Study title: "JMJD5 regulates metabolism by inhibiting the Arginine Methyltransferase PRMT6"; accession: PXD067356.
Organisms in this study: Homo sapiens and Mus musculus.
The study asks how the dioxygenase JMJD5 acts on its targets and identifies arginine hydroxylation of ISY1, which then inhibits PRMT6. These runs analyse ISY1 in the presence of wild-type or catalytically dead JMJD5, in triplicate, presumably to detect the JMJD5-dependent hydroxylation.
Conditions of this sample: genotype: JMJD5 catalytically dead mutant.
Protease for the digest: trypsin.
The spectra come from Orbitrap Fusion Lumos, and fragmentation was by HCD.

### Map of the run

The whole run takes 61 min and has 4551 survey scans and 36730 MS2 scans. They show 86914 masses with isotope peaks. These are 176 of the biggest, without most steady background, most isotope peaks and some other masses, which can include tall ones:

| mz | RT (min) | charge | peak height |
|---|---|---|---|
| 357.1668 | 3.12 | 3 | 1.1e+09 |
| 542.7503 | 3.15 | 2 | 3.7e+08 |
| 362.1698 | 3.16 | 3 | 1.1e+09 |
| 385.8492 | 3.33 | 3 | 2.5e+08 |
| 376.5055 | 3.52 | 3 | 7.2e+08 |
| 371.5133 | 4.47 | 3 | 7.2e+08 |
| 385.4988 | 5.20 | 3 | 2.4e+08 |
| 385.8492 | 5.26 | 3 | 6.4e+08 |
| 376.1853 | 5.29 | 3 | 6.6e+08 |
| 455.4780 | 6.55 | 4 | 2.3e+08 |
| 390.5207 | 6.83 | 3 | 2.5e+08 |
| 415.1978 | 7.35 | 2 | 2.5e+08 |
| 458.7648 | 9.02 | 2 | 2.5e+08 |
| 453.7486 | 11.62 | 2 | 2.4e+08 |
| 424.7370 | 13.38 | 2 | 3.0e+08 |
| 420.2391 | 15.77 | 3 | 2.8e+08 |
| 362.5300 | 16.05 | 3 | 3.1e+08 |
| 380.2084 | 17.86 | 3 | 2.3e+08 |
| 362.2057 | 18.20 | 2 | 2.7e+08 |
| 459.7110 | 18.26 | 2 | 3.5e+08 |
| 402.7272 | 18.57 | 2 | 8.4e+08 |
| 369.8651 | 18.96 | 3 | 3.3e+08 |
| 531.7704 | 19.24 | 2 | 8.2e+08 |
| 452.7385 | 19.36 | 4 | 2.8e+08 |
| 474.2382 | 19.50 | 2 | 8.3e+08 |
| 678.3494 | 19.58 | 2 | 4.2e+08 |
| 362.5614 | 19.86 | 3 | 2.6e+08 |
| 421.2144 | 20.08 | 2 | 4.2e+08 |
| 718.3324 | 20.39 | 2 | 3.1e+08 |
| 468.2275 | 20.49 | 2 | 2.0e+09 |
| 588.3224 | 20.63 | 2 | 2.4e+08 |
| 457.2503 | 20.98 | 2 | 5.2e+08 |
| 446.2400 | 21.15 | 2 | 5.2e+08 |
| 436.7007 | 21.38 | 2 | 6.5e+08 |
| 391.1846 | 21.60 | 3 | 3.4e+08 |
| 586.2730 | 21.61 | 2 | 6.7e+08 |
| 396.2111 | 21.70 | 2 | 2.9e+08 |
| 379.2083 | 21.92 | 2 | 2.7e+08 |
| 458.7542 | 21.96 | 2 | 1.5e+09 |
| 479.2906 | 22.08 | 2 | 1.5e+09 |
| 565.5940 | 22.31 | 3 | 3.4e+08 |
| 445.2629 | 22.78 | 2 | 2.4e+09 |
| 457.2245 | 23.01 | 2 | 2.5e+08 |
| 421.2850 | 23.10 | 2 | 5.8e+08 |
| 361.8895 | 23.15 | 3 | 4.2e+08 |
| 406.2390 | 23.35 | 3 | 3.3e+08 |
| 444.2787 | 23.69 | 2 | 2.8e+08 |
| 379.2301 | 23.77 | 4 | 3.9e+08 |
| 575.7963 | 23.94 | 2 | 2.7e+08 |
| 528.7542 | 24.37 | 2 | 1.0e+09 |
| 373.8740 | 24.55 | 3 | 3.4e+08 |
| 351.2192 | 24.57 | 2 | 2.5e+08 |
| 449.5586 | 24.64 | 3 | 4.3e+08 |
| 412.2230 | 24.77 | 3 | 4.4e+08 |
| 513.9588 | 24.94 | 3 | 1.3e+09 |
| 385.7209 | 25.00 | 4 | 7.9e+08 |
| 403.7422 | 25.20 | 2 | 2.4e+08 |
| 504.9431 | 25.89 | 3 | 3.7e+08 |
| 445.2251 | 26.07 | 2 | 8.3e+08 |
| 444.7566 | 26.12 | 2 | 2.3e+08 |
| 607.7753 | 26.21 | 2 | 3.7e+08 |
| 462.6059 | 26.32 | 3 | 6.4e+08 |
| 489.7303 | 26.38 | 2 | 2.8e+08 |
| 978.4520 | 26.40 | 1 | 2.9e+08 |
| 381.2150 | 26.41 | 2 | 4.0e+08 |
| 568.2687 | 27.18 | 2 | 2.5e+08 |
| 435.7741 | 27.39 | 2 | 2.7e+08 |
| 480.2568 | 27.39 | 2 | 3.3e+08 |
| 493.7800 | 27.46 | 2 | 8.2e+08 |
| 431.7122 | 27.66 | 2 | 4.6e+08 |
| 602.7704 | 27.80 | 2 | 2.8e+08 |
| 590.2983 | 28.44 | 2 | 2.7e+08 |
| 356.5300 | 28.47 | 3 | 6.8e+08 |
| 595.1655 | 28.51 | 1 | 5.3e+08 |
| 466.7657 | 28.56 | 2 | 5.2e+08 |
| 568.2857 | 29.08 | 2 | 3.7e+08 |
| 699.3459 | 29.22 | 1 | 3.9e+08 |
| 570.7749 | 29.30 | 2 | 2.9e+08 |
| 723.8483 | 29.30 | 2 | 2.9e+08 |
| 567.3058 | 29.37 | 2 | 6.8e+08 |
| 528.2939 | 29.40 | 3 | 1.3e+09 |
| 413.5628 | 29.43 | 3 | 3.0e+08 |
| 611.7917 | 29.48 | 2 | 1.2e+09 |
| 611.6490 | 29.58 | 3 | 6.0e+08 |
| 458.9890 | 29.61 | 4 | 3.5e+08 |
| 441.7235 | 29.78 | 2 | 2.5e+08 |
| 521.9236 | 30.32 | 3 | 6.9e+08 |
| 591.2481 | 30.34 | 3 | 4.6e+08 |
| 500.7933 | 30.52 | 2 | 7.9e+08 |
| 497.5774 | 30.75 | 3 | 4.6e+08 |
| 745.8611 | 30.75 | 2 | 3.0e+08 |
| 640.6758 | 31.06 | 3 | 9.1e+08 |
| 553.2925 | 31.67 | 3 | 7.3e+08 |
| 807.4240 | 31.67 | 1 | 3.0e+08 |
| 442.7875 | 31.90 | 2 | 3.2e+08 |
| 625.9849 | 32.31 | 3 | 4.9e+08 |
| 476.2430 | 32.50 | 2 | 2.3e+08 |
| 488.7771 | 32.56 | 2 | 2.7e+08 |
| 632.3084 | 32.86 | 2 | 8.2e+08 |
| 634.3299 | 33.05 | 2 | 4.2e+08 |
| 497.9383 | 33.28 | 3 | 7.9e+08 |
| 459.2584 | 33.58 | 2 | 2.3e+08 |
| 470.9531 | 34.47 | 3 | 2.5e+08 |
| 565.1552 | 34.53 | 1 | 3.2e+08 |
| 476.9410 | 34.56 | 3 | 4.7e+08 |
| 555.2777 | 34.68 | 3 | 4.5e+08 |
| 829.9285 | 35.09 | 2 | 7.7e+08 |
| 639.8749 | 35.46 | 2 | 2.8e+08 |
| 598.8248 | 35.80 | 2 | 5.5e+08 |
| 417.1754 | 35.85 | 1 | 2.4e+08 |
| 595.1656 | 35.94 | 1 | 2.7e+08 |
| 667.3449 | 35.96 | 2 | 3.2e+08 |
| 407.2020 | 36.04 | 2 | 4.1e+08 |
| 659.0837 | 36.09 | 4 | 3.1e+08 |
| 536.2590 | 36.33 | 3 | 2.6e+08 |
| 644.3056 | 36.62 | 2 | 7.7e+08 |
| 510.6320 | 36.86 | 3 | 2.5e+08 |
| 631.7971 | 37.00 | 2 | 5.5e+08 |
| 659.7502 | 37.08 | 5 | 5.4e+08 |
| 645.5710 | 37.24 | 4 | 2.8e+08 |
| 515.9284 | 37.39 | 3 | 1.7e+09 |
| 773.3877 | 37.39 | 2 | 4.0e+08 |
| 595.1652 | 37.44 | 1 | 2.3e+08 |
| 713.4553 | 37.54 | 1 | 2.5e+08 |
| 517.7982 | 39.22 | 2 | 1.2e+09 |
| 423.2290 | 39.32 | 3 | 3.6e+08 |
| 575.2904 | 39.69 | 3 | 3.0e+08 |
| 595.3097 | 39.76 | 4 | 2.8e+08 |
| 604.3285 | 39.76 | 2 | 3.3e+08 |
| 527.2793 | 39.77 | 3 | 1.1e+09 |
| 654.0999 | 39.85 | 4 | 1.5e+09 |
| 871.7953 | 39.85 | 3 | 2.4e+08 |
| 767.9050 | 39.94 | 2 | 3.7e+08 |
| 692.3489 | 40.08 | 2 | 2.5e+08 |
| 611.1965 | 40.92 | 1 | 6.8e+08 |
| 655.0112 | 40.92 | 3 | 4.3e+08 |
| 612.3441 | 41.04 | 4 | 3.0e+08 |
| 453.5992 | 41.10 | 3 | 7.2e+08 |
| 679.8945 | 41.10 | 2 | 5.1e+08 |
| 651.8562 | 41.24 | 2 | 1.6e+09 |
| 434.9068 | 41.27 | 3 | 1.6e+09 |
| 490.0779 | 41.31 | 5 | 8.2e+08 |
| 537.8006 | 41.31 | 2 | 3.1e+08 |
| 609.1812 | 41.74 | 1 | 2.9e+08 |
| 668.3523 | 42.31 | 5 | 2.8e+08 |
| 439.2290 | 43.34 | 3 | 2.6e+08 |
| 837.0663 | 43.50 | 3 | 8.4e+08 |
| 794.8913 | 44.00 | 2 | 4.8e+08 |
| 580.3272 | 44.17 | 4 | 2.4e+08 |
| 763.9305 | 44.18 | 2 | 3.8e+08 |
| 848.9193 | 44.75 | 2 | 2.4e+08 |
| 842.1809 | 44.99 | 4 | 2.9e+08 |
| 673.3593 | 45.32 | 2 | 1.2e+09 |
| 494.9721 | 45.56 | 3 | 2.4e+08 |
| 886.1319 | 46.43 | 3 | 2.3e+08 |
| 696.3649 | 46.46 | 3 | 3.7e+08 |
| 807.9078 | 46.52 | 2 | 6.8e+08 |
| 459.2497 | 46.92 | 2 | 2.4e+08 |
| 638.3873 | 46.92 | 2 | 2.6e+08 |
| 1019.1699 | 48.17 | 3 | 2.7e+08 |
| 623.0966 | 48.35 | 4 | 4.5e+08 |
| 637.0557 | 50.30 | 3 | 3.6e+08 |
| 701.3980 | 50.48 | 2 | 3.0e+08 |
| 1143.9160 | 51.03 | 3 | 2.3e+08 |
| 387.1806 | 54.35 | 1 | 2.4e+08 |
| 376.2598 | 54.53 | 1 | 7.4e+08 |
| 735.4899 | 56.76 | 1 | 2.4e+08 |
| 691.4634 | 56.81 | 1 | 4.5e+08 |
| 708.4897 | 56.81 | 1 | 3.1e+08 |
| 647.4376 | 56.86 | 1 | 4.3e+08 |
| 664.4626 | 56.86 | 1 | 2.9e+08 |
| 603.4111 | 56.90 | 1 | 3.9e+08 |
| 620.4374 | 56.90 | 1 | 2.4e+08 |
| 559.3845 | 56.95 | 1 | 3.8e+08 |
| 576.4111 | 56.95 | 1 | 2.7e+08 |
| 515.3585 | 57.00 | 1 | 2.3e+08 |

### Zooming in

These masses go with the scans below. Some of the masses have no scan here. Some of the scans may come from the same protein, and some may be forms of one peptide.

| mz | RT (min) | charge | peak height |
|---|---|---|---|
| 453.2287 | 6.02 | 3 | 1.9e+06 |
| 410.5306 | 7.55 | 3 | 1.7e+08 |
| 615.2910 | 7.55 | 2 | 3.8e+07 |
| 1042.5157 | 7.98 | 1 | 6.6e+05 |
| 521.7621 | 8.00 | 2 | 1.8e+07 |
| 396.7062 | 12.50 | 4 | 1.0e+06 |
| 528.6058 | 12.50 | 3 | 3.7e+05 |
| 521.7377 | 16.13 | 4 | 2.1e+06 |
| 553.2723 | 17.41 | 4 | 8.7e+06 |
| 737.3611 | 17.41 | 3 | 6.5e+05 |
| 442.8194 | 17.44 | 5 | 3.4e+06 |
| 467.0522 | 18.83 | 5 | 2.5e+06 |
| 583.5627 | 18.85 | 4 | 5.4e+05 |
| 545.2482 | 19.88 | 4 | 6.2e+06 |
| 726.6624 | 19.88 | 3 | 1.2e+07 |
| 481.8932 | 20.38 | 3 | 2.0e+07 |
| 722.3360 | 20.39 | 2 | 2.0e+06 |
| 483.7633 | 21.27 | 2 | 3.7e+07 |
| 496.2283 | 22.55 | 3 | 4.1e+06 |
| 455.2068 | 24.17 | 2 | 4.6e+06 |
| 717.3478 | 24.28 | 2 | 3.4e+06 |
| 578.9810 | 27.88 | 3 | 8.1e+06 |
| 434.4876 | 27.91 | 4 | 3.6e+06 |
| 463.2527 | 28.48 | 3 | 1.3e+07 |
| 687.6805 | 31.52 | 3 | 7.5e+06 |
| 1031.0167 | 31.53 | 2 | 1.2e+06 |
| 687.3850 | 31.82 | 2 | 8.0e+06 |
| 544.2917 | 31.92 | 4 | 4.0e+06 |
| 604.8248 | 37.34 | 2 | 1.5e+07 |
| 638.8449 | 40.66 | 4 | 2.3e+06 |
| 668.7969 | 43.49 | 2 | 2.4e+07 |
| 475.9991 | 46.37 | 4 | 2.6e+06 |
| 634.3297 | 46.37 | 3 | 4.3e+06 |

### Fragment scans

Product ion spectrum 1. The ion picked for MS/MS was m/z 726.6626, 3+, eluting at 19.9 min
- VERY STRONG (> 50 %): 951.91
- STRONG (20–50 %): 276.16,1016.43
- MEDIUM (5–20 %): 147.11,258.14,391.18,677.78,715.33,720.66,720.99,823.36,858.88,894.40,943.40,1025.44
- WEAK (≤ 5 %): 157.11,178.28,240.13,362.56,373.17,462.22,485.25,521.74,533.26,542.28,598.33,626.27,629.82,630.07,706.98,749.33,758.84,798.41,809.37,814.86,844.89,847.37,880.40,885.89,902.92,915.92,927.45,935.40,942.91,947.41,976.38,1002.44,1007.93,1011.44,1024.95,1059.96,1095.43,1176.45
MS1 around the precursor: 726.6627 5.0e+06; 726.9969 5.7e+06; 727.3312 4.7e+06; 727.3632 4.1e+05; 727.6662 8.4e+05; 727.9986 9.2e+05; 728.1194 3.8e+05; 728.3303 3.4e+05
Peak labels: 147.11 (y1); 276.16 (y2); 391.18 (y3); 462.22 (y4); 533.26 (y5); 749.33 (y7); 935.40 (y9); 1095.43 (y10); 626.27 (y11++); 847.37 (y15++); 947.41 (y17++); 1011.44 (y18++); 485.25 (b4); 598.33 (b5); 798.41 (b7); 927.45 (b8); 542.28 (b9++); 715.33 (b12++); 758.84 (b13++); 823.36 (b14++); 858.88 (b15++); 894.40 (b16++); 951.91 (b17++); 1016.43 (b18++); 258.14 (y2-H2O); 373.17 (y3-H2O); 1002.44 (y18-H2O++); 814.86 (b14-NH3++); 885.89 (b16-NH3++); 942.91 (b17-H2O++); 943.40 (b17-NH3++); 1007.93 (b18-NH3++); 720.66 (p-H2O+++); 720.99 (p-NH3+++)
Leading candidate: RQAEIEAERC[+57.0215]GESEAADEK, confident
Protein: Mediator of RNA polymerase II transcription subunit 12 (MED12, Q93074)

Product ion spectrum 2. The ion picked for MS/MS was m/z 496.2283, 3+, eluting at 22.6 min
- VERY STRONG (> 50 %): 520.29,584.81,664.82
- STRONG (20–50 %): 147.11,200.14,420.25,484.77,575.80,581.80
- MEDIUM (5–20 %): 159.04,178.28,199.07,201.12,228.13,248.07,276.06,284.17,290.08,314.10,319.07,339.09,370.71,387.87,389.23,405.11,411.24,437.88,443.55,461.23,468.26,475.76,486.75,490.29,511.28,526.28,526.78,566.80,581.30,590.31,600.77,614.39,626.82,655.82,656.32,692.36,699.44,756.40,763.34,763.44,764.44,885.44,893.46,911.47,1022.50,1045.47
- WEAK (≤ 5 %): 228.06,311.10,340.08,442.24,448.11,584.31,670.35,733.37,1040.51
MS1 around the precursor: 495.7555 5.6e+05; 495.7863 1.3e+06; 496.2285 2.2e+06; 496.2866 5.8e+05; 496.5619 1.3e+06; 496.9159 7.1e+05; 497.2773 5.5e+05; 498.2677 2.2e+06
Peak labels: 147.11 (y1); 284.17 (y2); 442.24 (y4); 584.31 (y6); 370.71 (y7++); 420.25 (y8++); 484.77 (y9++); 520.29 (y10++); 584.81 (y11++); 664.82 (y12++); 443.55 (y12+++); 159.04 (b1); 319.07 (b2); 448.11 (b3); 411.24 (y8-H2O++); 475.76 (y9-H2O++); 511.28 (y10-H2O++); 575.80 (y11-H2O++); 655.82 (y12-H2O++); 290.08 (internal C[+57.0215]E)
Leading candidate: [+43.0058]-DC[+57.0215]EAEVRAAASHK, probable
Protein: Serine/threonine-protein phosphatase 2A 65 kDa regulatory subunit A alpha isoform (PPP2R1A, P30153)

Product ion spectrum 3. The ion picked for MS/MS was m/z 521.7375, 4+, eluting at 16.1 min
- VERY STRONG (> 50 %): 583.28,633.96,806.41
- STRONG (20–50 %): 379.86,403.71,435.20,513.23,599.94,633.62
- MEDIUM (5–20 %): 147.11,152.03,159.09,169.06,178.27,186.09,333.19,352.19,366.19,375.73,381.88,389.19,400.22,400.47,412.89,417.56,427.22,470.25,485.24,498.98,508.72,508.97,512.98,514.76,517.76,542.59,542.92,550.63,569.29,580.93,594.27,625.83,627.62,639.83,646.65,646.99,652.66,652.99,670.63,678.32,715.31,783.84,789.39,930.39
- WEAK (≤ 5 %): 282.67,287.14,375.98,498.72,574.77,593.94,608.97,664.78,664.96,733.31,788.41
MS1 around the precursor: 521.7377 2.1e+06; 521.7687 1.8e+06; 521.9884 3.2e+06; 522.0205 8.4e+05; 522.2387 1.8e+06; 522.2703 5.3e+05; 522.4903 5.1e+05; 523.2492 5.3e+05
Peak labels: 147.11 (y1); 333.19 (y2); 470.25 (y3); 485.24 (y8++); 542.59 (y15+++); 580.93 (y16+++); 599.94 (y17+++); 633.62 (y18+++); 186.09 (b2); 287.14 (b3); 169.06 (b2-NH3); 159.09 (imm. W); 542.92 (y15+++ iso1); 633.96 (y18+++ iso1)
Leading candidate: GQTGN[+0.9840]SSRGPGDGGNRDHWK, unlikely
Protein: Eukaryotic translation initiation factor 4B (EIF4B, P23588), if the peptide is right

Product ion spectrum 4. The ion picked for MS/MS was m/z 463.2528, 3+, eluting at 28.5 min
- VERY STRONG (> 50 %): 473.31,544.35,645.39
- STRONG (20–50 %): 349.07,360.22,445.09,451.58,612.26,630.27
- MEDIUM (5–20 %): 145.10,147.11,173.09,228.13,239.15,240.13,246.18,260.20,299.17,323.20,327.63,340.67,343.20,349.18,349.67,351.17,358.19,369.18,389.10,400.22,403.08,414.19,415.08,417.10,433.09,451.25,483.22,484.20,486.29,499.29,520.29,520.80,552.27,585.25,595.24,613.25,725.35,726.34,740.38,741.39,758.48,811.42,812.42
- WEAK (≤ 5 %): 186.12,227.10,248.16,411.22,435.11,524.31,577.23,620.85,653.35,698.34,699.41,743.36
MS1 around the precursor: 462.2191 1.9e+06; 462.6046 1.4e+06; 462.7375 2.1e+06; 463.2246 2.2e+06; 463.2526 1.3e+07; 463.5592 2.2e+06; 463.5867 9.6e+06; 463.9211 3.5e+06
Peak labels: 147.11 (y1); 246.18 (y2); 360.22 (y3); 473.31 (y4); 544.35 (y5); 645.39 (y6); 323.20 (y6++); 758.48 (y7); 630.27 (b5); 743.36 (b6); 343.20 (y3-NH3); 239.15 (b2-H2O); 240.13 (b2-NH3); 369.18 (b3-NH3); 483.22 (b4-H2O); 484.20 (b4-NH3); 612.26 (b5-H2O); 613.25 (b5-NH3); 725.35 (b6-H2O); 726.34 (b6-NH3); 414.19 (b7-NH3++); 145.10 (internal TA-CO); 173.09 (internal TA); 228.13 (internal LN); 299.17 (internal ALN); 400.22 (internal TALN)
Leading candidate: QKEDELTALNVK, confident
Protein: Mediator of RNA polymerase II transcription subunit 12 (MED12, Q93074)

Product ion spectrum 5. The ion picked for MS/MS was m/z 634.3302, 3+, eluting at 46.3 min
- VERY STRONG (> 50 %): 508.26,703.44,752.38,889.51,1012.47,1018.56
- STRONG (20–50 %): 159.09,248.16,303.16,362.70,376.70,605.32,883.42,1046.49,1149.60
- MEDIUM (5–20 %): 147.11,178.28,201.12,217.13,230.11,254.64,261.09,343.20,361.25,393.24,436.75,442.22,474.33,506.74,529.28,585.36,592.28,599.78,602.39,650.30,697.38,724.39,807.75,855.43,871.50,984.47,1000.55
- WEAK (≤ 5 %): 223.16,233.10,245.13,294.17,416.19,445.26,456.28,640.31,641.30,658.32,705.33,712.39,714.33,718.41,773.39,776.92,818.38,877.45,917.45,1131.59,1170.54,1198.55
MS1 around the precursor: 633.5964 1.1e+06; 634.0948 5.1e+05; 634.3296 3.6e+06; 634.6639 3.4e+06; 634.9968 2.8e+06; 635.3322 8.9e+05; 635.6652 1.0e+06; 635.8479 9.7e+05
Peak labels: 147.11 (y1); 248.16 (y2); 361.25 (y3); 474.33 (y4); 602.39 (y5); 703.44 (y6); 889.51 (y7); 445.26 (y7++); 1018.56 (y8); 1149.60 (y9); 294.17 (b2); 393.24 (b3); 508.26 (b4); 254.64 (b4++); 605.32 (b5); 303.16 (b5++); 752.38 (b6); 376.70 (b6++); 883.42 (b7); 442.22 (b7++); 1012.47 (b8); 506.74 (b8++); 1198.55 (b9); 599.78 (b9++); 650.30 (b10++); 714.33 (b11++); 585.36 (y5-NH3); 871.50 (y7-H2O); 436.75 (y7-NH3++); 1000.55 (y8-H2O); 1131.59 (y9-H2O); 641.30 (b10-H2O++); 705.33 (b11-H2O++); 724.39 (a6); 855.43 (a7); 984.47 (a8); 217.13 (internal PF-CO); 230.11 (internal TQ); 233.10 (internal ME-CO); 245.13 (internal PF); 261.09 (internal ME); 343.20 (internal TQI); 416.19 (internal WTQ); 456.28 (internal TQII); 529.28 (internal WTQI); 159.09 (imm. W)
Leading candidate: RHVDPFMEWTQIITK, confident
Protein: Mediator of RNA polymerase II transcription subunit 12 (MED12, Q93074)

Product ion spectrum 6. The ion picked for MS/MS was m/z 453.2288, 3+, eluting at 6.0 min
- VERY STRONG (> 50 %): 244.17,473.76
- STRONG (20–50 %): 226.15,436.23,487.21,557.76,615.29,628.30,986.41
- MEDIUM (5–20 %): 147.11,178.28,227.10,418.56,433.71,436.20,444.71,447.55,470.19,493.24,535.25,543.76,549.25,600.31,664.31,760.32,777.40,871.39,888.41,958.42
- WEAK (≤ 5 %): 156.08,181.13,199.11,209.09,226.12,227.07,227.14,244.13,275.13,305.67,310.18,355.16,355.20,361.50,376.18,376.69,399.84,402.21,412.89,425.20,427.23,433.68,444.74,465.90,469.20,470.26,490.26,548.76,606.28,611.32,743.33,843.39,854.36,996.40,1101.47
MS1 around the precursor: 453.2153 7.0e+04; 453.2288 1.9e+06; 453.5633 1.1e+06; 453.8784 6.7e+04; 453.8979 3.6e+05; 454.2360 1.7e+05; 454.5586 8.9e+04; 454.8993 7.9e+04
Peak labels: 147.11 (y1); 244.17 (y2); 470.26 (y4); 436.23 (y8++); 615.29 (y11++); 244.13 (b2); 487.21 (b4); 888.41 (b8); 444.71 (b8++); 493.24 (b9++); 557.76 (b10++); 606.28 (b11++); 226.15 (y2-H2O); 227.14 (y2-NH3); 355.20 (y3-H2O); 427.23 (y8-H2O++); 226.12 (b2-H2O); 227.10 (b2-NH3); 355.16 (b3-NH3); 469.20 (b4-H2O); 470.19 (b4-NH3); 871.39 (b8-NH3); 436.20 (b8-NH3++); 548.76 (b10-H2O++); 549.25 (b10-NH3++); 447.55 (p-NH3+++); 402.21 (internal SRSA)
Leading candidate: KDQDSRSAPEPK, confident
Protein: Eukaryotic translation initiation factor 4B (EIF4B, P23588)

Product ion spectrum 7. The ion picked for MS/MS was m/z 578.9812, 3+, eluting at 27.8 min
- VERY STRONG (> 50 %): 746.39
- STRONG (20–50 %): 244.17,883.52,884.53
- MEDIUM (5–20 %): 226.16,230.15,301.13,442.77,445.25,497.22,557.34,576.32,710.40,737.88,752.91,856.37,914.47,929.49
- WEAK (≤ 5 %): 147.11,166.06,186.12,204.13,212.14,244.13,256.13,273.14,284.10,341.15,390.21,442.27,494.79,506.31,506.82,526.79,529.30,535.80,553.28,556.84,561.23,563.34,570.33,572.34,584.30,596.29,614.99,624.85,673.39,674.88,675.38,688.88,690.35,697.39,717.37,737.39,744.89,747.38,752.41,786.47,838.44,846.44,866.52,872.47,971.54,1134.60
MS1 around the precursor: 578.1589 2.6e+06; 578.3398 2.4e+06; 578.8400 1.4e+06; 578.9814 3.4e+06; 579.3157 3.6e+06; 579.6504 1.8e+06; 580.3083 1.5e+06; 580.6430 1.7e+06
Peak labels: 147.11 (y1); 244.17 (y2); 244.13 (y4++); 584.30 (y5); 846.44 (y7); 445.25 (b8++); 494.79 (b9++); 576.32 (b10++); 624.85 (b11++); 688.88 (b12++); 746.39 (b13++); 226.16 (y2-H2O); 563.34 (b5-NH3); 872.47 (b8-NH3); 971.54 (b9-NH3); 1134.60 (b10-NH3); 737.39 (b13-H2O++); 737.88 (b13-NH3++); 341.15 (internal PQD)
Leading candidate: RPRLGPPDVYPQDPK, confident
Protein: Mediator of RNA polymerase II transcription subunit 12 (MED12, Q93074) (or a close relative)

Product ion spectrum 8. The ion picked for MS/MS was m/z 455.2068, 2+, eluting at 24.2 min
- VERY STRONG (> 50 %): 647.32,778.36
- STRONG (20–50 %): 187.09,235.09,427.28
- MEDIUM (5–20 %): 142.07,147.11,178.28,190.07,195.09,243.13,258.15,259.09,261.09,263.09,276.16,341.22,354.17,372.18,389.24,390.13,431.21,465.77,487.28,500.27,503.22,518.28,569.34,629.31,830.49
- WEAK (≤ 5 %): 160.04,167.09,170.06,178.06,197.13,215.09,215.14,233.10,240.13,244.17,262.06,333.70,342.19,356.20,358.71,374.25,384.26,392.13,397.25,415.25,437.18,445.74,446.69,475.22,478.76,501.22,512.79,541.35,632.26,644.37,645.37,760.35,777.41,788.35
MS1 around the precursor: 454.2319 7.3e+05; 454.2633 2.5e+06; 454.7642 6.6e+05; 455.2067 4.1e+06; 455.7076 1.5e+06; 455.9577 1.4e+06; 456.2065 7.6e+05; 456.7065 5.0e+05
Peak labels: 147.11 (y1); 276.16 (y2); 389.24 (y3); 518.28 (y4); 647.32 (y5); 778.36 (y6); 263.09 (b2); 392.13 (b3); 258.15 (y2-H2O); 500.27 (y4-H2O); 629.31 (y5-H2O); 760.35 (y6-H2O); 235.09 (a2); 446.69 (p-NH3++); 215.14 (internal EL-CO); 233.10 (internal ME-CO); 243.13 (internal EL); 259.09 (internal EE); 261.09 (internal ME); 354.17 (internal EEL-H2O); 372.18 (internal EEL); 390.13 (internal MEE); 501.22 (internal EELE); 503.22 (internal MEEL)
Leading candidate: MMEELEK, confident
Protein: Centrosomal protein of 85 kDa-like (CEP85L, Q5SZL2)

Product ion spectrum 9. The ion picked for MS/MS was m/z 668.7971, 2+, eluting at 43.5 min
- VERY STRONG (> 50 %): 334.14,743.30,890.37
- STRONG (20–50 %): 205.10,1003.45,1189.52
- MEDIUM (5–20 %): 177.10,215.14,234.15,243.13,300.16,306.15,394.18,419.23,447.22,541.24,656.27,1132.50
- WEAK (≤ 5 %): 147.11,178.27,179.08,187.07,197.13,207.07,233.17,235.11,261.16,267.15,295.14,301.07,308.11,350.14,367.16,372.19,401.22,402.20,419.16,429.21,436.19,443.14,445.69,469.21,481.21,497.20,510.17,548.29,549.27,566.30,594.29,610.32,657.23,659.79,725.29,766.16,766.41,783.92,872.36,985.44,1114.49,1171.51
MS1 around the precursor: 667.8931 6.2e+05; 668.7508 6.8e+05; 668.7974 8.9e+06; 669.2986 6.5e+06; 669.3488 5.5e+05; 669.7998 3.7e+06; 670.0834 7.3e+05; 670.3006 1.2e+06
Peak labels: 147.11 (y1); 234.15 (y2); 394.18 (y3); 541.24 (y4); 656.27 (y5); 743.30 (y6); 890.37 (y7); 445.69 (y7++); 1003.45 (y8); 1132.50 (y9); 1189.52 (y10); 205.10 (b2); 334.14 (b3); 447.22 (b4); 594.29 (b5); 725.29 (y6-H2O); 872.36 (y7-H2O); 985.44 (y8-H2O); 1114.49 (y9-H2O); 1171.51 (y10-H2O); 429.21 (b4-H2O); 177.10 (a2); 306.15 (a3); 419.23 (a4); 566.30 (a5); 659.79 (p-H2O++); 187.07 (internal GE); 215.14 (internal EL-CO); 233.17 (internal LF-CO); 235.11 (internal FS); 243.13 (internal EL); 261.16 (internal LF); 300.16 (internal GEL); 308.11 (internal FC[+57.0215]); 350.14 (internal FSD); 497.20 (internal FSDF); 510.17 (internal SDFC[+57.0215])
Leading candidate: FGELFSDFC[+57.0215]SK, confident
Protein: Mediator of RNA polymerase II transcription subunit 12 (MED12, Q93074)

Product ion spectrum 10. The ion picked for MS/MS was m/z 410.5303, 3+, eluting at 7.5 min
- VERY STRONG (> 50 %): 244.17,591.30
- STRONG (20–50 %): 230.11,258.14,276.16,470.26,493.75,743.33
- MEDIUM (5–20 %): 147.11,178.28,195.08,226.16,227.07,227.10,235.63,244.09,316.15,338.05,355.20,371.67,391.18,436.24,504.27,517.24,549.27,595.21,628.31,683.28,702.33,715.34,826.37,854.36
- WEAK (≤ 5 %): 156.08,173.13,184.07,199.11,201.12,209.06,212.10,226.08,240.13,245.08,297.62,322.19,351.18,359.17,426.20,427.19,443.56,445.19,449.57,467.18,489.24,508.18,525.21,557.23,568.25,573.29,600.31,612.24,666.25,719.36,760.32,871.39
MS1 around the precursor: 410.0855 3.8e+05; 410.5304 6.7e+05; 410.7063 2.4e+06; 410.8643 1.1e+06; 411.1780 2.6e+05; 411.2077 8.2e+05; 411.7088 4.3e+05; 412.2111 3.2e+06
Against scan 6, the neutral mass is about 128.10 Da lighter. Recurring here: that scan's y1, y2, y4 and y8++. Shifted by that mass: scan 6's b8 to 760.32 (b7 here).
Peak labels: 147.11 (y1); 244.17 (y2); 470.26 (y4); 235.63 (y4++); 436.24 (y8++); 493.75 (y9++); 244.09 (b2); 760.32 (b7); 226.16 (y2-H2O); 355.20 (y3-H2O); 549.27 (y10-NH3++); 226.08 (b2-H2O); 227.07 (b2-NH3); 359.17 (internal DSR)
Leading candidate: DQDSRSAPEPK, confident
Protein: Eukaryotic translation initiation factor 4B (EIF4B, P23588)
Probable second peptide in the scan: TQSLDEK (2+), giving 230.11 (b2); 276.16 (y2); 391.18 (y3); 504.27 (y4); 591.30 (y5); 719.36 (y6)

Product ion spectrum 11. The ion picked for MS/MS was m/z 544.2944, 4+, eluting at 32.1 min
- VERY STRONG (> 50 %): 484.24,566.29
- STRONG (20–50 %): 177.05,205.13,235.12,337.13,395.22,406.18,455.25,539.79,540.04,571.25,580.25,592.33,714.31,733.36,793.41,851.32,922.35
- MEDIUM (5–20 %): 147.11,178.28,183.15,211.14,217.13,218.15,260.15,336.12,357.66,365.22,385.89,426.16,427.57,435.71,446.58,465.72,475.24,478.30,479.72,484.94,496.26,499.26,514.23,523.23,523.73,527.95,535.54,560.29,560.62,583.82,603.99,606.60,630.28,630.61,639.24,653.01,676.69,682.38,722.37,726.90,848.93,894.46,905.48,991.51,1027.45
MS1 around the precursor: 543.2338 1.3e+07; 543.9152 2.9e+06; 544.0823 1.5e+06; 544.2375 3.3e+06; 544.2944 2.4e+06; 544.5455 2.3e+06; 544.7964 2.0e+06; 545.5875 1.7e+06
Peak labels: 147.11 (y1); 218.15 (y2); 365.22 (y3); 478.30 (y4); 722.37 (y6); 793.41 (y7); 894.46 (y8); 991.51 (y9); 496.26 (y9++); 592.33 (b9++); 395.22 (b9+++); 427.57 (b10+++); 726.90 (b12++); 484.94 (b12+++); 527.95 (b13+++); 848.93 (b14++); 566.29 (b14+++); 905.48 (b15++); 603.99 (b15+++); 653.01 (b16+++); 676.69 (b17+++); 583.82 (b9-NH3++); 682.38 (b11-H2O++); 539.79 (p-H2O++++); 540.04 (p-NH3++++)
Leading candidate: RRRNRPEAFPTAEDIFAK, confident
Protein: Mediator of RNA polymerase II transcription subunit 12 (MED12, Q93074)

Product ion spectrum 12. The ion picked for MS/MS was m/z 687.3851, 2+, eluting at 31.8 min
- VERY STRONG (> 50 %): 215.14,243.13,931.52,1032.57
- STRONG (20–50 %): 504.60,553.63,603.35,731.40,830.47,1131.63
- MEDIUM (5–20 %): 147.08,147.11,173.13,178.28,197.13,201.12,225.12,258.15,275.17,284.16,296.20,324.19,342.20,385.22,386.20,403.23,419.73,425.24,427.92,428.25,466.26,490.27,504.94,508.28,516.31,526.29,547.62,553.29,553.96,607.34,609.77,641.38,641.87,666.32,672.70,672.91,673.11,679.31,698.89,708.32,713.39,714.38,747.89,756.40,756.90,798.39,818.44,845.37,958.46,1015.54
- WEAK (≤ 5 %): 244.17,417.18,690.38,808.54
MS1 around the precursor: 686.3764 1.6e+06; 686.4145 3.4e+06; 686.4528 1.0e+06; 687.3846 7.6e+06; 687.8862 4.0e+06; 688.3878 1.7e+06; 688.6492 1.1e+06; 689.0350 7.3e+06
Peak labels: 147.11 (y1); 275.17 (y2); 403.23 (y3); 516.31 (y4); 603.35 (y5); 731.40 (y6); 830.47 (y7); 931.52 (y8); 466.26 (y8++); 1032.57 (y9); 1131.63 (y10); 243.13 (b2); 342.20 (b3); 258.15 (y2-NH3); 385.22 (y3-H2O); 386.20 (y3-NH3); 713.39 (y6-H2O); 714.38 (y6-NH3); 1015.54 (y9-NH3); 508.28 (y9-NH3++); 225.12 (b2-H2O); 324.19 (b3-H2O); 425.24 (b4-H2O); 526.29 (b5-H2O); 215.14 (a2); 173.13 (internal VT-CO); 201.12 (internal VT); 428.25 (internal VQSL)
Leading candidate: ELVTTVQSLQQK, confident
Protein: Centrosomal protein of 85 kDa-like (CEP85L, Q5SZL2)

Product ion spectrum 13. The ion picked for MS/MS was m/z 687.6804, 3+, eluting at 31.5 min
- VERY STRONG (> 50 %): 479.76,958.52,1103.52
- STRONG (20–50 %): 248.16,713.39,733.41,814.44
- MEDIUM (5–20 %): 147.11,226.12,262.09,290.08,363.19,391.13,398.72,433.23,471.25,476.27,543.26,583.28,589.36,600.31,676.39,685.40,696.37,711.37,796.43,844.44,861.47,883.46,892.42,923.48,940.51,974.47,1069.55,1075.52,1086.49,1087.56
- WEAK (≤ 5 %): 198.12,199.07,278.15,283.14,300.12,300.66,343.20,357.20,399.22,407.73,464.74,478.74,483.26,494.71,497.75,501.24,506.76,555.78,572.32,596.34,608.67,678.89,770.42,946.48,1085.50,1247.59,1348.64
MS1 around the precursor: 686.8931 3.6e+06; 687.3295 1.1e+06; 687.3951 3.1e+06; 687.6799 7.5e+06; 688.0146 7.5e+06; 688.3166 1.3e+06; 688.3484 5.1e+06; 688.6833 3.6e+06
Peak labels: 147.11 (y1); 248.16 (y2); 363.19 (y3); 476.27 (y4); 589.36 (y5); 676.39 (y6); 733.41 (y7); 861.47 (y8); 958.52 (y9); 479.76 (y9++); 1087.56 (y10); 1247.59 (y11); 1348.64 (y12); 501.24 (b4); 600.31 (b5); 300.66 (b5++); 713.39 (b6); 357.20 (b6++); 814.44 (b7); 407.73 (b7++); 974.47 (b8); 1103.52 (b9); 844.44 (y8-NH3); 940.51 (y9-H2O); 471.25 (y9-NH3++); 1069.55 (y10-H2O); 583.28 (b5-NH3); 696.37 (b6-NH3); 796.43 (b7-H2O); 398.72 (b7-H2O++); 399.22 (b7-NH3++); 478.74 (b8-H2O++); 1085.50 (b9-H2O); 1086.49 (b9-NH3); 543.26 (b9-H2O++); 572.32 (a5); 685.40 (a6); 946.48 (a8); 1075.52 (a9); 198.12 (internal PQ-CO); 226.12 (internal PQ); 262.09 (internal TC[+57.0215]); 283.14 (internal PQG); 290.08 (internal C[+57.0215]E); 391.13 (internal TC[+57.0215]E); 483.26 (internal PQGSL); 596.34 (internal PQGSLI)
Leading candidate: QTRDVITC[+57.0215]EPQGSLIDTK, confident
Protein: Mediator of RNA polymerase II transcription subunit 12 (MED12, Q93074)

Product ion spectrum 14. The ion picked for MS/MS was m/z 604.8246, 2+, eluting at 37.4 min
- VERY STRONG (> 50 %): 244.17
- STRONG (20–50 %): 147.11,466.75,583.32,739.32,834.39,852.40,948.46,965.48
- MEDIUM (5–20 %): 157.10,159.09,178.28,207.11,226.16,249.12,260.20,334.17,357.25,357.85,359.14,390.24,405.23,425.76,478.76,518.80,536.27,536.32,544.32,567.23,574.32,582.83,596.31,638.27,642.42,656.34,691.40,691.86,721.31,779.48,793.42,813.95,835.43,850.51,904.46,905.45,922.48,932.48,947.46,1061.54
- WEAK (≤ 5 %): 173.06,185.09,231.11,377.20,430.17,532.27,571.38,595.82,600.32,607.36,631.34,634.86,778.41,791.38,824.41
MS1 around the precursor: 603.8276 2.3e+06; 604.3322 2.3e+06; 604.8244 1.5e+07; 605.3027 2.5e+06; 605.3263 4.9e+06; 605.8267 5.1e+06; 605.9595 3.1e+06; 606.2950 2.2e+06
Peak labels: 147.11 (y1); 244.17 (y2); 357.25 (y3); 571.38 (y5); 642.42 (y6); 779.48 (y7); 390.24 (y7++); 850.51 (y8); 425.76 (y8++); 518.80 (y9++); 173.06 (b1); 359.14 (b2); 430.17 (b3); 567.23 (b4); 638.27 (b5); 739.32 (b6); 852.40 (b7); 965.48 (b8); 226.16 (y2-H2O); 721.31 (b6-H2O); 834.39 (b7-H2O); 824.41 (a7); 595.82 (p-H2O++); 596.31 (p-NH3++); 159.09 (imm. W)
Leading candidate: [+43.0058]-EWAHATIIPK, probable
Protein: Serine/threonine-protein phosphatase 2A 65 kDa regulatory subunit A alpha isoform (PPP2R1A, P30153)

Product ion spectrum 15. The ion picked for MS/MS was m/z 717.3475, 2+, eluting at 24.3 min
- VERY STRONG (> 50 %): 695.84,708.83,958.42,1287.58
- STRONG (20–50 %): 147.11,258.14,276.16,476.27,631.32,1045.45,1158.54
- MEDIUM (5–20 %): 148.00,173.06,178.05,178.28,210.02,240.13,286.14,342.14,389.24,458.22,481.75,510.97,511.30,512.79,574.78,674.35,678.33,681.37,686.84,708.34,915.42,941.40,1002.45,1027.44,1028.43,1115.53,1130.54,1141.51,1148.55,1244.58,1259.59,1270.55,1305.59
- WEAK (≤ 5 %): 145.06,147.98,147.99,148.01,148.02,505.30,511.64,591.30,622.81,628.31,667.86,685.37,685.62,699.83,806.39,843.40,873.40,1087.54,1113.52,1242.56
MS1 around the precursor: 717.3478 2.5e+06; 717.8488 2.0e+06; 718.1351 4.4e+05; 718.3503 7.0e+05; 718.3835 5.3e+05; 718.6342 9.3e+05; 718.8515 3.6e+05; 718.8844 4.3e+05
Peak labels: 147.11 (y1); 276.16 (y2); 389.24 (y3); 476.27 (y4); 591.30 (y5); 678.33 (y6); 806.39 (y7); 481.75 (y8++); 1148.55 (y10); 574.78 (y10++); 631.32 (y11++); 173.06 (b1); 286.14 (b2); 628.31 (b5); 843.40 (b7); 958.42 (b8); 1045.45 (b9); 1158.54 (b10); 1287.58 (b11); 1130.54 (y10-H2O); 622.81 (y11-NH3++); 941.40 (b8-NH3); 1027.44 (b9-H2O); 1028.43 (b9-NH3); 1141.51 (b10-NH3); 1270.55 (b11-NH3); 145.06 (a1); 258.14 (a2); 1259.59 (a11); 708.34 (p-H2O++); 708.83 (p-NH3++)
Leading candidate: [+43.0058]-ELGERQSDSLEK, probable
Protein: Mediator of RNA polymerase II transcription subunit 12 (MED12, Q93074)

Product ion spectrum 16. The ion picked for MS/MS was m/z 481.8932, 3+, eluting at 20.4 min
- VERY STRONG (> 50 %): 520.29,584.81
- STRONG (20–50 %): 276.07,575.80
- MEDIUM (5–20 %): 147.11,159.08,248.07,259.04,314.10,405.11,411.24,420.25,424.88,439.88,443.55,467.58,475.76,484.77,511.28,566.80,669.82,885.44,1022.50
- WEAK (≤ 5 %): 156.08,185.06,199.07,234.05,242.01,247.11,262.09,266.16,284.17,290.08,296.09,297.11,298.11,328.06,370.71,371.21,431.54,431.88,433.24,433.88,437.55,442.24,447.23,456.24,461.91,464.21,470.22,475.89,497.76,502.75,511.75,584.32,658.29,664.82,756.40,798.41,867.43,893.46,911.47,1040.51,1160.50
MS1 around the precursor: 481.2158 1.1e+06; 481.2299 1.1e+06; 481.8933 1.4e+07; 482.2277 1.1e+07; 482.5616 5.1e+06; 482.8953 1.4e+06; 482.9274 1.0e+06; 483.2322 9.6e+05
Against scan 2, this peptide measures about 43.01 Da lighter. Shared peaks include scan 2's y6, y7++, y8++, y9++, y10++, y11++, y12++ and y12+++. Moved by the same mass: that scan's b2 to 276.07, b3 to 405.11.
Peak labels: 147.11 (y1); 284.17 (y2); 371.21 (y3); 442.24 (y4); 584.32 (y6); 370.71 (y7++); 420.25 (y8++); 484.77 (y9++); 520.29 (y10++); 584.81 (y11++); 664.82 (y12++); 443.55 (y12+++); 276.07 (b2); 405.11 (b3); 1160.50 (b11); 266.16 (y2-H2O); 411.24 (y8-H2O++); 475.76 (y9-H2O++); 511.28 (y10-H2O++); 575.80 (y11-H2O++); 248.07 (a2); 475.89 (p-H2O+++); 159.08 (internal AS); 262.09 (internal C[+57.0215]E-CO); 290.08 (internal C[+57.0215]E)
Leading candidate: DC[+57.0215]EAEVRAAASHK, confident
Protein: Serine/threonine-protein phosphatase 2A 65 kDa regulatory subunit A alpha isoform (PPP2R1A, P30153)

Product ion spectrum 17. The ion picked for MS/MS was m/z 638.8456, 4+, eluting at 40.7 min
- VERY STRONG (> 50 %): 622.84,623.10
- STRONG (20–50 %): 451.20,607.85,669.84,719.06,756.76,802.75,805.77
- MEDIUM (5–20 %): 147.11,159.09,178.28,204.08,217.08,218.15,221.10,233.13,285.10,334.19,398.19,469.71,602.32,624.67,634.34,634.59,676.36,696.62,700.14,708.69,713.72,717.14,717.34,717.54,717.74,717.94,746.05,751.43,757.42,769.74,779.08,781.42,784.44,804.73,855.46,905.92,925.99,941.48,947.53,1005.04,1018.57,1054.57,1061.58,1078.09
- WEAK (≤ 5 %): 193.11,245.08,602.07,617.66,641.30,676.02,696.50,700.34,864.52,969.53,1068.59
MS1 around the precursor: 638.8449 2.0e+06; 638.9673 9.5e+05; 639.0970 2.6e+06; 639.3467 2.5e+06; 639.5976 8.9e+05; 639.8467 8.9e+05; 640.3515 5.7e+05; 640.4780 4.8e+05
Peak labels: 147.11 (y1); 218.15 (y2); 947.53 (y8); 1018.57 (y9); 607.85 (y11++); 1078.09 (y20++); 719.06 (y20+++); 756.76 (y21+++); 805.77 (y22+++); 285.10 (b2); 398.19 (b3); 669.84 (b12++); 746.05 (b20+++); 779.08 (b21+++); 802.75 (b22+++); 221.10 (b2-CH4SO); 334.19 (b3-CH4SO); 622.84 (p-CH4SO++++); 634.34 (p-H2O++++); 634.59 (p-NH3++++); 623.10 (p-CH4SO++++ iso1)
Leading candidate: HM[+15.9949]LPTVLRMAGDPVANVRFNVAK, probable
Protein: Serine/threonine-protein phosphatase 2A 65 kDa regulatory subunit A alpha isoform (PPP2R1A, P30153)

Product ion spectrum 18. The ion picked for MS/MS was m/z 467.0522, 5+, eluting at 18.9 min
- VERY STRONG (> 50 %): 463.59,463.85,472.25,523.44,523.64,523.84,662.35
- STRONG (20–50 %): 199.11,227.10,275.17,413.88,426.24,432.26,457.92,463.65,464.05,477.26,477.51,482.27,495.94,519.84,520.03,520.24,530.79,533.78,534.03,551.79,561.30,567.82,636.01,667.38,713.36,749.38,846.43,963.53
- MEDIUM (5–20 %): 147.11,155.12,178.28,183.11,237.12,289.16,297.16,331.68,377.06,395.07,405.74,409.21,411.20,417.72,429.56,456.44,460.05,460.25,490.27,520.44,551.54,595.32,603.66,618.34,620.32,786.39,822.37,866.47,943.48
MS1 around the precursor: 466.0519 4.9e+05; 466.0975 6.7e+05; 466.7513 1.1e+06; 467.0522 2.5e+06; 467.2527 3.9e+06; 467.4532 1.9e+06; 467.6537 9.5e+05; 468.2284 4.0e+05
Peak labels: 147.11 (y1); 432.26 (y3); 561.30 (y4); 662.35 (y5); 331.68 (y5++); 749.38 (y6); 846.43 (y7); 943.48 (y8); 472.25 (y8++); 620.32 (y12++); 413.88 (y12+++); 603.66 (y17+++); 636.01 (y18+++); 426.24 (b4); 463.59 (b14+++); 495.94 (b15+++); 183.11 (b2-NH3); 409.21 (b4-NH3); 463.65 (p-NH3^5); 297.16 (internal PGAA); 667.38 (internal PPKTDK); 463.85 (p-NH3^5 iso1); 464.05 (p-NH3^5 iso2)
Leading candidate: KAPEPPKTDKPGAAPPSTEERK, probable
Protein: Mediator of RNA polymerase II transcription subunit 12 (MED12, Q93074)

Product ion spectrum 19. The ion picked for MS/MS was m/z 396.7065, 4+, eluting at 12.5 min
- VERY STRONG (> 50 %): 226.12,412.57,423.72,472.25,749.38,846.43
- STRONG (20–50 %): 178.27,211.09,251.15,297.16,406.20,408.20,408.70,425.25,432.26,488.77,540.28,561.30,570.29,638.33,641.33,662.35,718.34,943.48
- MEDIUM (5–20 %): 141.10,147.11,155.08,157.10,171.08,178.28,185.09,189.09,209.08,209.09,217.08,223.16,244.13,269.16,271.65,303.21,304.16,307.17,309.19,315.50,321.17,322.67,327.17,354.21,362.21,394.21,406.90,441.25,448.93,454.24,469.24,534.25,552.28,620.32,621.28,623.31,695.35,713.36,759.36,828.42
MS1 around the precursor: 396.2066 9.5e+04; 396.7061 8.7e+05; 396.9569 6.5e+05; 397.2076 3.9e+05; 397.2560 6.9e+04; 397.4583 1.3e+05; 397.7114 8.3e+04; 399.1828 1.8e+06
Compared with scan 18, the neutral mass is about 747.43 Da lighter. Shared peaks include that scan's y3, y4, y5, y6, y7, y8, y8++ and y12++.
Peak labels: 147.11 (y1); 303.21 (y2); 432.26 (y3); 561.30 (y4); 662.35 (y5); 749.38 (y6); 846.43 (y7); 423.72 (y7++); 943.48 (y8); 472.25 (y8++); 620.32 (y12++); 217.08 (b2); 570.29 (b6); 641.33 (b7); 321.17 (b7++); 322.67 (y5-H2O++); 828.42 (y7-H2O); 327.17 (b3-H2O); 552.28 (b6-H2O); 623.31 (b7-H2O); 189.09 (a2); 155.08 (internal PG); 157.10 (internal PS-CO); 185.09 (internal PS); 226.12 (internal PGA); 244.13 (internal DK); 297.16 (internal PGAA); 354.21 (internal KPGA); 394.21 (internal PGAAP)
Leading candidate: TDKPGAAPPSTEERK, confident
Protein: Mediator of RNA polymerase II transcription subunit 12 (MED12, Q93074)

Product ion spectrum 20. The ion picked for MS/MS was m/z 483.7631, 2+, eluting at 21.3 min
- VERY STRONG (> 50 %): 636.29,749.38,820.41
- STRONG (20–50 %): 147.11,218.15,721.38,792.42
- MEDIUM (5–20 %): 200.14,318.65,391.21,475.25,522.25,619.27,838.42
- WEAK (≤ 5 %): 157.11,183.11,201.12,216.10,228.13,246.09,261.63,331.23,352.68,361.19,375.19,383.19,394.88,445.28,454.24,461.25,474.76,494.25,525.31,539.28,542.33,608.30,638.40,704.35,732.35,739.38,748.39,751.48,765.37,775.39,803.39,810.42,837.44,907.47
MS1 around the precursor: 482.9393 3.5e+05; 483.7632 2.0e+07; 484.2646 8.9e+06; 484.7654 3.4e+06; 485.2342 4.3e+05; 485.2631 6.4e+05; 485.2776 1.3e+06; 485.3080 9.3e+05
Peak labels: 147.11 (y1); 218.15 (y2); 331.23 (y3); 445.28 (y4); 739.38 (y6); 810.42 (y7); 391.21 (b3); 522.25 (b4); 261.63 (b4++); 636.29 (b5); 318.65 (b5++); 749.38 (b6); 375.19 (b6++); 820.41 (b7); 200.14 (y2-H2O); 201.12 (y2-NH3); 619.27 (b5-NH3); 732.35 (b6-NH3); 803.39 (b7-NH3); 494.25 (a4); 608.30 (a5); 721.38 (a6); 792.42 (a7); 474.76 (p-H2O++); 475.25 (p-NH3++); 228.13 (internal NL); 246.09 (internal MN)
Leading candidate: RAYMNLAK, confident
Protein: Mediator of RNA polymerase II transcription subunit 12 (MED12, Q93074)

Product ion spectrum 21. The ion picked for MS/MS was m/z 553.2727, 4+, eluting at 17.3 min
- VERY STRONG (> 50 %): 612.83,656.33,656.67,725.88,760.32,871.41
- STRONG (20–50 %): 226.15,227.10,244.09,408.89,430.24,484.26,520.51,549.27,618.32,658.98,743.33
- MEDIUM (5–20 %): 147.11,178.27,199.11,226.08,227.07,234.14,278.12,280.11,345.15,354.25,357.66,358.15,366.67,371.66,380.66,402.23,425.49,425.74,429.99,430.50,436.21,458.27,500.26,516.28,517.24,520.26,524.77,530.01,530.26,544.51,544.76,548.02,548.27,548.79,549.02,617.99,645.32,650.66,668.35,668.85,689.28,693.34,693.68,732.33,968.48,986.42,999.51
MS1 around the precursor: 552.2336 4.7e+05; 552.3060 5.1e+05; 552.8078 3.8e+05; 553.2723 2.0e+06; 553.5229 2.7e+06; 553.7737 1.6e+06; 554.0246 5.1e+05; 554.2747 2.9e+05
Relative to scan 10, this peptide measures about 980.49 Da heavier. Recurring here: that scan's b2, b7 and y1. Shifted by that mass, divided by the ion's charge: scan 10's y4++ to 725.88 (y13++ here).
Peak labels: 147.11 (y1); 234.14 (y2); 402.23 (y4); 516.28 (y5); 645.32 (y6); 871.41 (y8); 436.21 (y8++); 999.51 (y9); 500.26 (y9++); 612.83 (y11++); 408.89 (y11+++); 725.88 (y13++); 484.26 (y13+++); 617.99 (y17+++); 656.33 (y18+++); 244.09 (b2); 689.28 (b6); 345.15 (b6++); 760.32 (b7); 380.66 (b7++); 986.42 (b9); 668.35 (y12-H2O++); 226.08 (b2-H2O); 227.07 (b2-NH3); 371.66 (b7-H2O++); 732.33 (a7); 549.02 (p-NH3++++); 199.11 (internal PE-CO); 226.15 (internal PK); 227.10 (internal PE); 354.25 (internal PKK); 549.27 (p-NH3++++ iso1); 618.32 (y17+++ iso1); 656.67 (y18+++ iso1); 668.85 (y12-H2O++ iso1)
Leading candidate: DQDSRSAPEPKKPEENPASK, confident
Protein: Eukaryotic translation initiation factor 4B (EIF4B, P23588)

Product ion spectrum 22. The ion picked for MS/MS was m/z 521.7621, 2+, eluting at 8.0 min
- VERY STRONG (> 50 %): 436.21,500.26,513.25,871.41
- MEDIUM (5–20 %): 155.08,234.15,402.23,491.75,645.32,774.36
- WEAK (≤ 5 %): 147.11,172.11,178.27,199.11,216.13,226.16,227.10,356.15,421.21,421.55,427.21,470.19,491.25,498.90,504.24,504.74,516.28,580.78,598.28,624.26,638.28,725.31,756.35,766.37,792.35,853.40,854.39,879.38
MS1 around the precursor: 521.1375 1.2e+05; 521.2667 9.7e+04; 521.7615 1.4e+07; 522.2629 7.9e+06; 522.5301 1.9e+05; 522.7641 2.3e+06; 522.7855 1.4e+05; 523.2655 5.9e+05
Against scan 21, the neutral mass is about 1167.55 Da lighter. The peaks in common include that scan's y1, y2, y4, y5, y6, y8 and y8++.
Peak labels: 147.11 (y1); 234.15 (y2); 402.23 (y4); 516.28 (y5); 645.32 (y6); 774.36 (y7); 871.41 (y8); 436.21 (y8++); 172.11 (b1); 216.13 (y2-H2O); 756.35 (y7-H2O); 853.40 (y8-H2O); 854.39 (y8-NH3); 427.21 (y8-H2O++); 624.26 (b5-NH3); 792.35 (b7-NH3); 879.38 (b8-NH3); 513.25 (p-NH3++); 199.11 (internal PE-CO); 227.10 (internal PE); 356.15 (internal PEE); 470.19 (internal PEEN); 638.28 (internal PEENPA)
Leading candidate: [+43.0058]-KPEENPASK, probable
Protein: Eukaryotic translation initiation factor 4B (EIF4B, P23588)

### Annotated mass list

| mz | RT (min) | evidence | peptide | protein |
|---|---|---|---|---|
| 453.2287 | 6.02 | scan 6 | KDQDSRSAPEPK | EIF4B |
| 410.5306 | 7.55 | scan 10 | DQDSRSAPEPK | EIF4B |
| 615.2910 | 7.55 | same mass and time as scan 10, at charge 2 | DQDSRSAPEPK | EIF4B |
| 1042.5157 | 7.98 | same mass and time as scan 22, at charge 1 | [+43.0058]-KPEENPASK | EIF4B |
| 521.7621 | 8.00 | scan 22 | [+43.0058]-KPEENPASK | EIF4B |
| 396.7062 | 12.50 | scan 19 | TDKPGAAPPSTEERK | MED12 |
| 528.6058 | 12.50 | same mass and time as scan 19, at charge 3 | TDKPGAAPPSTEERK | MED12 |
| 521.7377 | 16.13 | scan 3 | GQTGN[+0.9840]SSRGPGDGGNRDHWK (only a guess) | EIF4B, if the peptide is right |
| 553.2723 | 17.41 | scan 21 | DQDSRSAPEPKKPEENPASK | EIF4B |
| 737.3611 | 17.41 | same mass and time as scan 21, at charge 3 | DQDSRSAPEPKKPEENPASK | EIF4B |
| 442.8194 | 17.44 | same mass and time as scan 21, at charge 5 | DQDSRSAPEPKKPEENPASK | EIF4B |
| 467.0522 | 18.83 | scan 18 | KAPEPPKTDKPGAAPPSTEERK | MED12 |
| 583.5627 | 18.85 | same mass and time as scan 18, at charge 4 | KAPEPPKTDKPGAAPPSTEERK | MED12 |
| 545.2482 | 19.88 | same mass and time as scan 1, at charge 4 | RQAEIEAERC[+57.0215]GESEAADEK | MED12 |
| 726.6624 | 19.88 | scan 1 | RQAEIEAERC[+57.0215]GESEAADEK | MED12 |
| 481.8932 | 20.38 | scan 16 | DC[+57.0215]EAEVRAAASHK | PPP2R1A |
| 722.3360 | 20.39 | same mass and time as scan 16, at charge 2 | DC[+57.0215]EAEVRAAASHK | PPP2R1A |
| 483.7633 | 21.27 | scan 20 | RAYMNLAK | MED12 |
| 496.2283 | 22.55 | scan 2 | [+43.0058]-DC[+57.0215]EAEVRAAASHK | PPP2R1A |
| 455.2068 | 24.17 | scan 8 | MMEELEK | CEP85L |
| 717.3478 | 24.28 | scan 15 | [+43.0058]-ELGERQSDSLEK | MED12 |
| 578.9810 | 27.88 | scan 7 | RPRLGPPDVYPQDPK | MED12 (or a close relative) |
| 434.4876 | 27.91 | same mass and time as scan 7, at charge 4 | RPRLGPPDVYPQDPK | MED12 (or a close relative) |
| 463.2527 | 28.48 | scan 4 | QKEDELTALNVK | MED12 |
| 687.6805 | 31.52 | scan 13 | QTRDVITC[+57.0215]EPQGSLIDTK | MED12 |
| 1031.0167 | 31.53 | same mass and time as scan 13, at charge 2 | QTRDVITC[+57.0215]EPQGSLIDTK | MED12 |
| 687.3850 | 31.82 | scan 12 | ELVTTVQSLQQK | CEP85L |
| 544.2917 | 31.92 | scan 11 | RRRNRPEAFPTAEDIFAK | MED12 |
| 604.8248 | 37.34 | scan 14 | [+43.0058]-EWAHATIIPK | PPP2R1A |
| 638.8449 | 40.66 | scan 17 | HM[+15.9949]LPTVLRMAGDPVANVRFNVAK | PPP2R1A |
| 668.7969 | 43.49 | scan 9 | FGELFSDFC[+57.0215]SK | MED12 |
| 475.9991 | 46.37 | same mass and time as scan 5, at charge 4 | RHVDPFMEWTQIITK | MED12 |
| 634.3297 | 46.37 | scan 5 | RHVDPFMEWTQIITK | MED12 |

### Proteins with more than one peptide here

- Scans 1, 4, 5, 7, 9, 11, 13, 15, 18, 19 and 20: 11 peptides of Mediator of RNA polymerase II transcription subunit 12 (MED12, Q93074). These scans cover residues 16-42, 178-192, 532-550, 815-832, 989-999, 1611-1618, 1623-1634, 1644-1661 and 1762-1783 of its 2177 residues. 1 of the peptides could also come from a close relative.
- Scans 2, 14, 16 and 17: 3 peptides of Serine/threonine-protein phosphatase 2A 65 kDa regulatory subunit A alpha isoform (PPP2R1A, P30153). These scans cover residues 293-305, 476-485 and 520-542 of its 589 residues.
- Scans 6, 10, 21 and 22: 4 peptides of Eukaryotic translation initiation factor 4B (EIF4B, P23588). These scans cover residues 566-586 of its 611 residues. Scan 3 may belong here too.
- Scans 8 and 12: 2 peptides of Centrosomal protein of 85 kDa-like (CEP85L, Q5SZL2). These scans cover residues 575-586 and 654-660 of its 805 residues.